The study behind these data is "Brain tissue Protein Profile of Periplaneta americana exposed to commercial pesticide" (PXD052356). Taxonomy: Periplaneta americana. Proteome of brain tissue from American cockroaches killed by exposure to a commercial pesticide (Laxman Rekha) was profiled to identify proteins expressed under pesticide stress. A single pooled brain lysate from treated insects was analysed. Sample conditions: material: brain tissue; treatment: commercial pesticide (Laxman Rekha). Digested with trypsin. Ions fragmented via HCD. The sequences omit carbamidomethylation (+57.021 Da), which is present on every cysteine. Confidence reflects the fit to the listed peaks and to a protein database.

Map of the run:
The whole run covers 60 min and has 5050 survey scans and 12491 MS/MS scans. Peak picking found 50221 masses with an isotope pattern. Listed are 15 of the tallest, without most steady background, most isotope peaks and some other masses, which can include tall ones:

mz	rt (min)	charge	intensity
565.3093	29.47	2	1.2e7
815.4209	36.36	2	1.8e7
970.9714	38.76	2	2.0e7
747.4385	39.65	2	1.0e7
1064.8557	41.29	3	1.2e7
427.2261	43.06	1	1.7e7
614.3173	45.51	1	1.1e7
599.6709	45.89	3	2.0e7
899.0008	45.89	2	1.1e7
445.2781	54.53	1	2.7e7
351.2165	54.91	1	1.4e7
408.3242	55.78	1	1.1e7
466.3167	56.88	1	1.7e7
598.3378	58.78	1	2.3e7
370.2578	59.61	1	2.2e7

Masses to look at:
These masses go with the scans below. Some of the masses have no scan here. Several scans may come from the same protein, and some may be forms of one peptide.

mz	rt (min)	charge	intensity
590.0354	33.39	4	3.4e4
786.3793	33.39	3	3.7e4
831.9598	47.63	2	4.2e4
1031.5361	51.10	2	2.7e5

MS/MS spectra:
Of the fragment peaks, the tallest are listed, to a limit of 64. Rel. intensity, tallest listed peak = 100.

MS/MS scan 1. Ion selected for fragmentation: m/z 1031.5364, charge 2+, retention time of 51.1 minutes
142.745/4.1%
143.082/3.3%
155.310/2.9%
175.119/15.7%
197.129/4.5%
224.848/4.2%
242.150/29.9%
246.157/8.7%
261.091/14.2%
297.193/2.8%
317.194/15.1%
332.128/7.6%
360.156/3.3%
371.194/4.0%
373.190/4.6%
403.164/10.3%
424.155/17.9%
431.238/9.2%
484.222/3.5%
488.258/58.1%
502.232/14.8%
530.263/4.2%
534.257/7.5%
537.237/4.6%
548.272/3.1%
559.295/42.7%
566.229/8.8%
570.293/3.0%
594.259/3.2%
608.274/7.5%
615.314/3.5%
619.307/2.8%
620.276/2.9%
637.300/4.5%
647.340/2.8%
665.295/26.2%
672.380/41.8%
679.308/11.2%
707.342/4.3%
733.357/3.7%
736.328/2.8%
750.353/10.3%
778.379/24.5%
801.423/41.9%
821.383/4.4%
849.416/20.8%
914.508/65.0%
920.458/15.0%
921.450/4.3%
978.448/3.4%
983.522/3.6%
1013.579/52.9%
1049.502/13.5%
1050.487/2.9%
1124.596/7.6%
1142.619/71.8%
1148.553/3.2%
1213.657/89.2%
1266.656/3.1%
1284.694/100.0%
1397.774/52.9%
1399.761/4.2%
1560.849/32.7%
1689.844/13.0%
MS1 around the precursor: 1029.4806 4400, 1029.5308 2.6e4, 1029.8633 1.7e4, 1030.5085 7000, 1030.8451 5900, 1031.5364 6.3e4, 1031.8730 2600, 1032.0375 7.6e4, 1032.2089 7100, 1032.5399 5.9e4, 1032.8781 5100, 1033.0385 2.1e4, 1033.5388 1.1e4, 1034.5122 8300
Annotated peaks: none made
Likeliest peptide: unassigned

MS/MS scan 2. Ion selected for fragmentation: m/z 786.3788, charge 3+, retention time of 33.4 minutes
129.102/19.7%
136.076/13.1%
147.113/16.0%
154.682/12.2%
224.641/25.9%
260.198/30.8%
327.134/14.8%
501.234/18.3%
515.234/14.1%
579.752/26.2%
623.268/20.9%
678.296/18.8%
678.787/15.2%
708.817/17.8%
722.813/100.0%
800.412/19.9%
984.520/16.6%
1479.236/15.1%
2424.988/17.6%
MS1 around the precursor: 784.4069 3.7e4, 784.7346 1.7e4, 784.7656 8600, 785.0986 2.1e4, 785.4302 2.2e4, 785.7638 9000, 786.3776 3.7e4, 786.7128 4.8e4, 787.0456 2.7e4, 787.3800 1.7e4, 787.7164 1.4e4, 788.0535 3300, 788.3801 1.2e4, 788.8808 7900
Annotated peaks: 722.813 b13(2+) | 260.198 y2 | 579.752 b10(2+) | 623.268 b11(2+) | 800.412 y6 | 129.102 y1-H2O | 678.296 b12-H2O(2+) | 147.113 y1 | 678.787 b12-NH3(2+) | 327.134 YY internal | 515.234 b9(2+) | 136.076 imm. Y
Likeliest peptide: LGEGPHWDHESQALYYVDIK (prob. 0.90)
Protein: Regucalcin (ANN_12428, A0ABQ8TIN7)

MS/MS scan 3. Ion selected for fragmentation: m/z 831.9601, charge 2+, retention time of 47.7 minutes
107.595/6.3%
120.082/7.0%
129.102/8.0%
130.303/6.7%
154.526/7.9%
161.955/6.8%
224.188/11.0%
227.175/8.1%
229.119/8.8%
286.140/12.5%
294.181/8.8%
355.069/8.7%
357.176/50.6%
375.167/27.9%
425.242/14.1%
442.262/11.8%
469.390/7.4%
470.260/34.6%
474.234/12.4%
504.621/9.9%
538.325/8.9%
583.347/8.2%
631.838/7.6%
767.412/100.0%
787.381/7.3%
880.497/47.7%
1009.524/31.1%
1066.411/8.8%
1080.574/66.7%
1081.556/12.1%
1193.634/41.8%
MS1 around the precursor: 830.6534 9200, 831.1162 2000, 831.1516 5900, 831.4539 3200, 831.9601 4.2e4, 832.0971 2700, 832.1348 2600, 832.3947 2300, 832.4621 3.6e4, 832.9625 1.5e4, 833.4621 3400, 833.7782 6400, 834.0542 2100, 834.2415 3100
Annotated peaks: 767.412 y6 | 1080.574 y9 | 357.176 b4 | 880.497 y7 | 1193.634 y10 | 470.260 b5 | 1009.524 y8 | 375.167 PYN internal | 286.140 GLD internal | 474.234 PYNV internal | 442.262 a5 | 294.181 y2 | 229.119 LD internal | 583.347 b6 | 227.175 LL internal | 129.102 y1-H2O | 120.082 imm. F
Likeliest peptide: AGLDLLAEIPYNVFK (prob. 0.99)
Protein: N-acetyltransferase domain-containing protein (ANN_13894, A0ABQ8SWX8)

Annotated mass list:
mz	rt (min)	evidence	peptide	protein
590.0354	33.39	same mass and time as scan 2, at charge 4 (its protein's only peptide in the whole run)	LGEGPHWDHESQALYYVDIK	Regucalcin (A0ABQ8TIN7) (rests on one peptide)
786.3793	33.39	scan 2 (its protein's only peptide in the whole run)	LGEGPHWDHESQALYYVDIK	Regucalcin (A0ABQ8TIN7) (rests on one peptide)
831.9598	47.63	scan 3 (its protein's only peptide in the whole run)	AGLDLLAEIPYNVFK	N-acetyltransferase domain-containing protein (A0ABQ8SWX8) (rests on one peptide)
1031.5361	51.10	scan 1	not assigned	-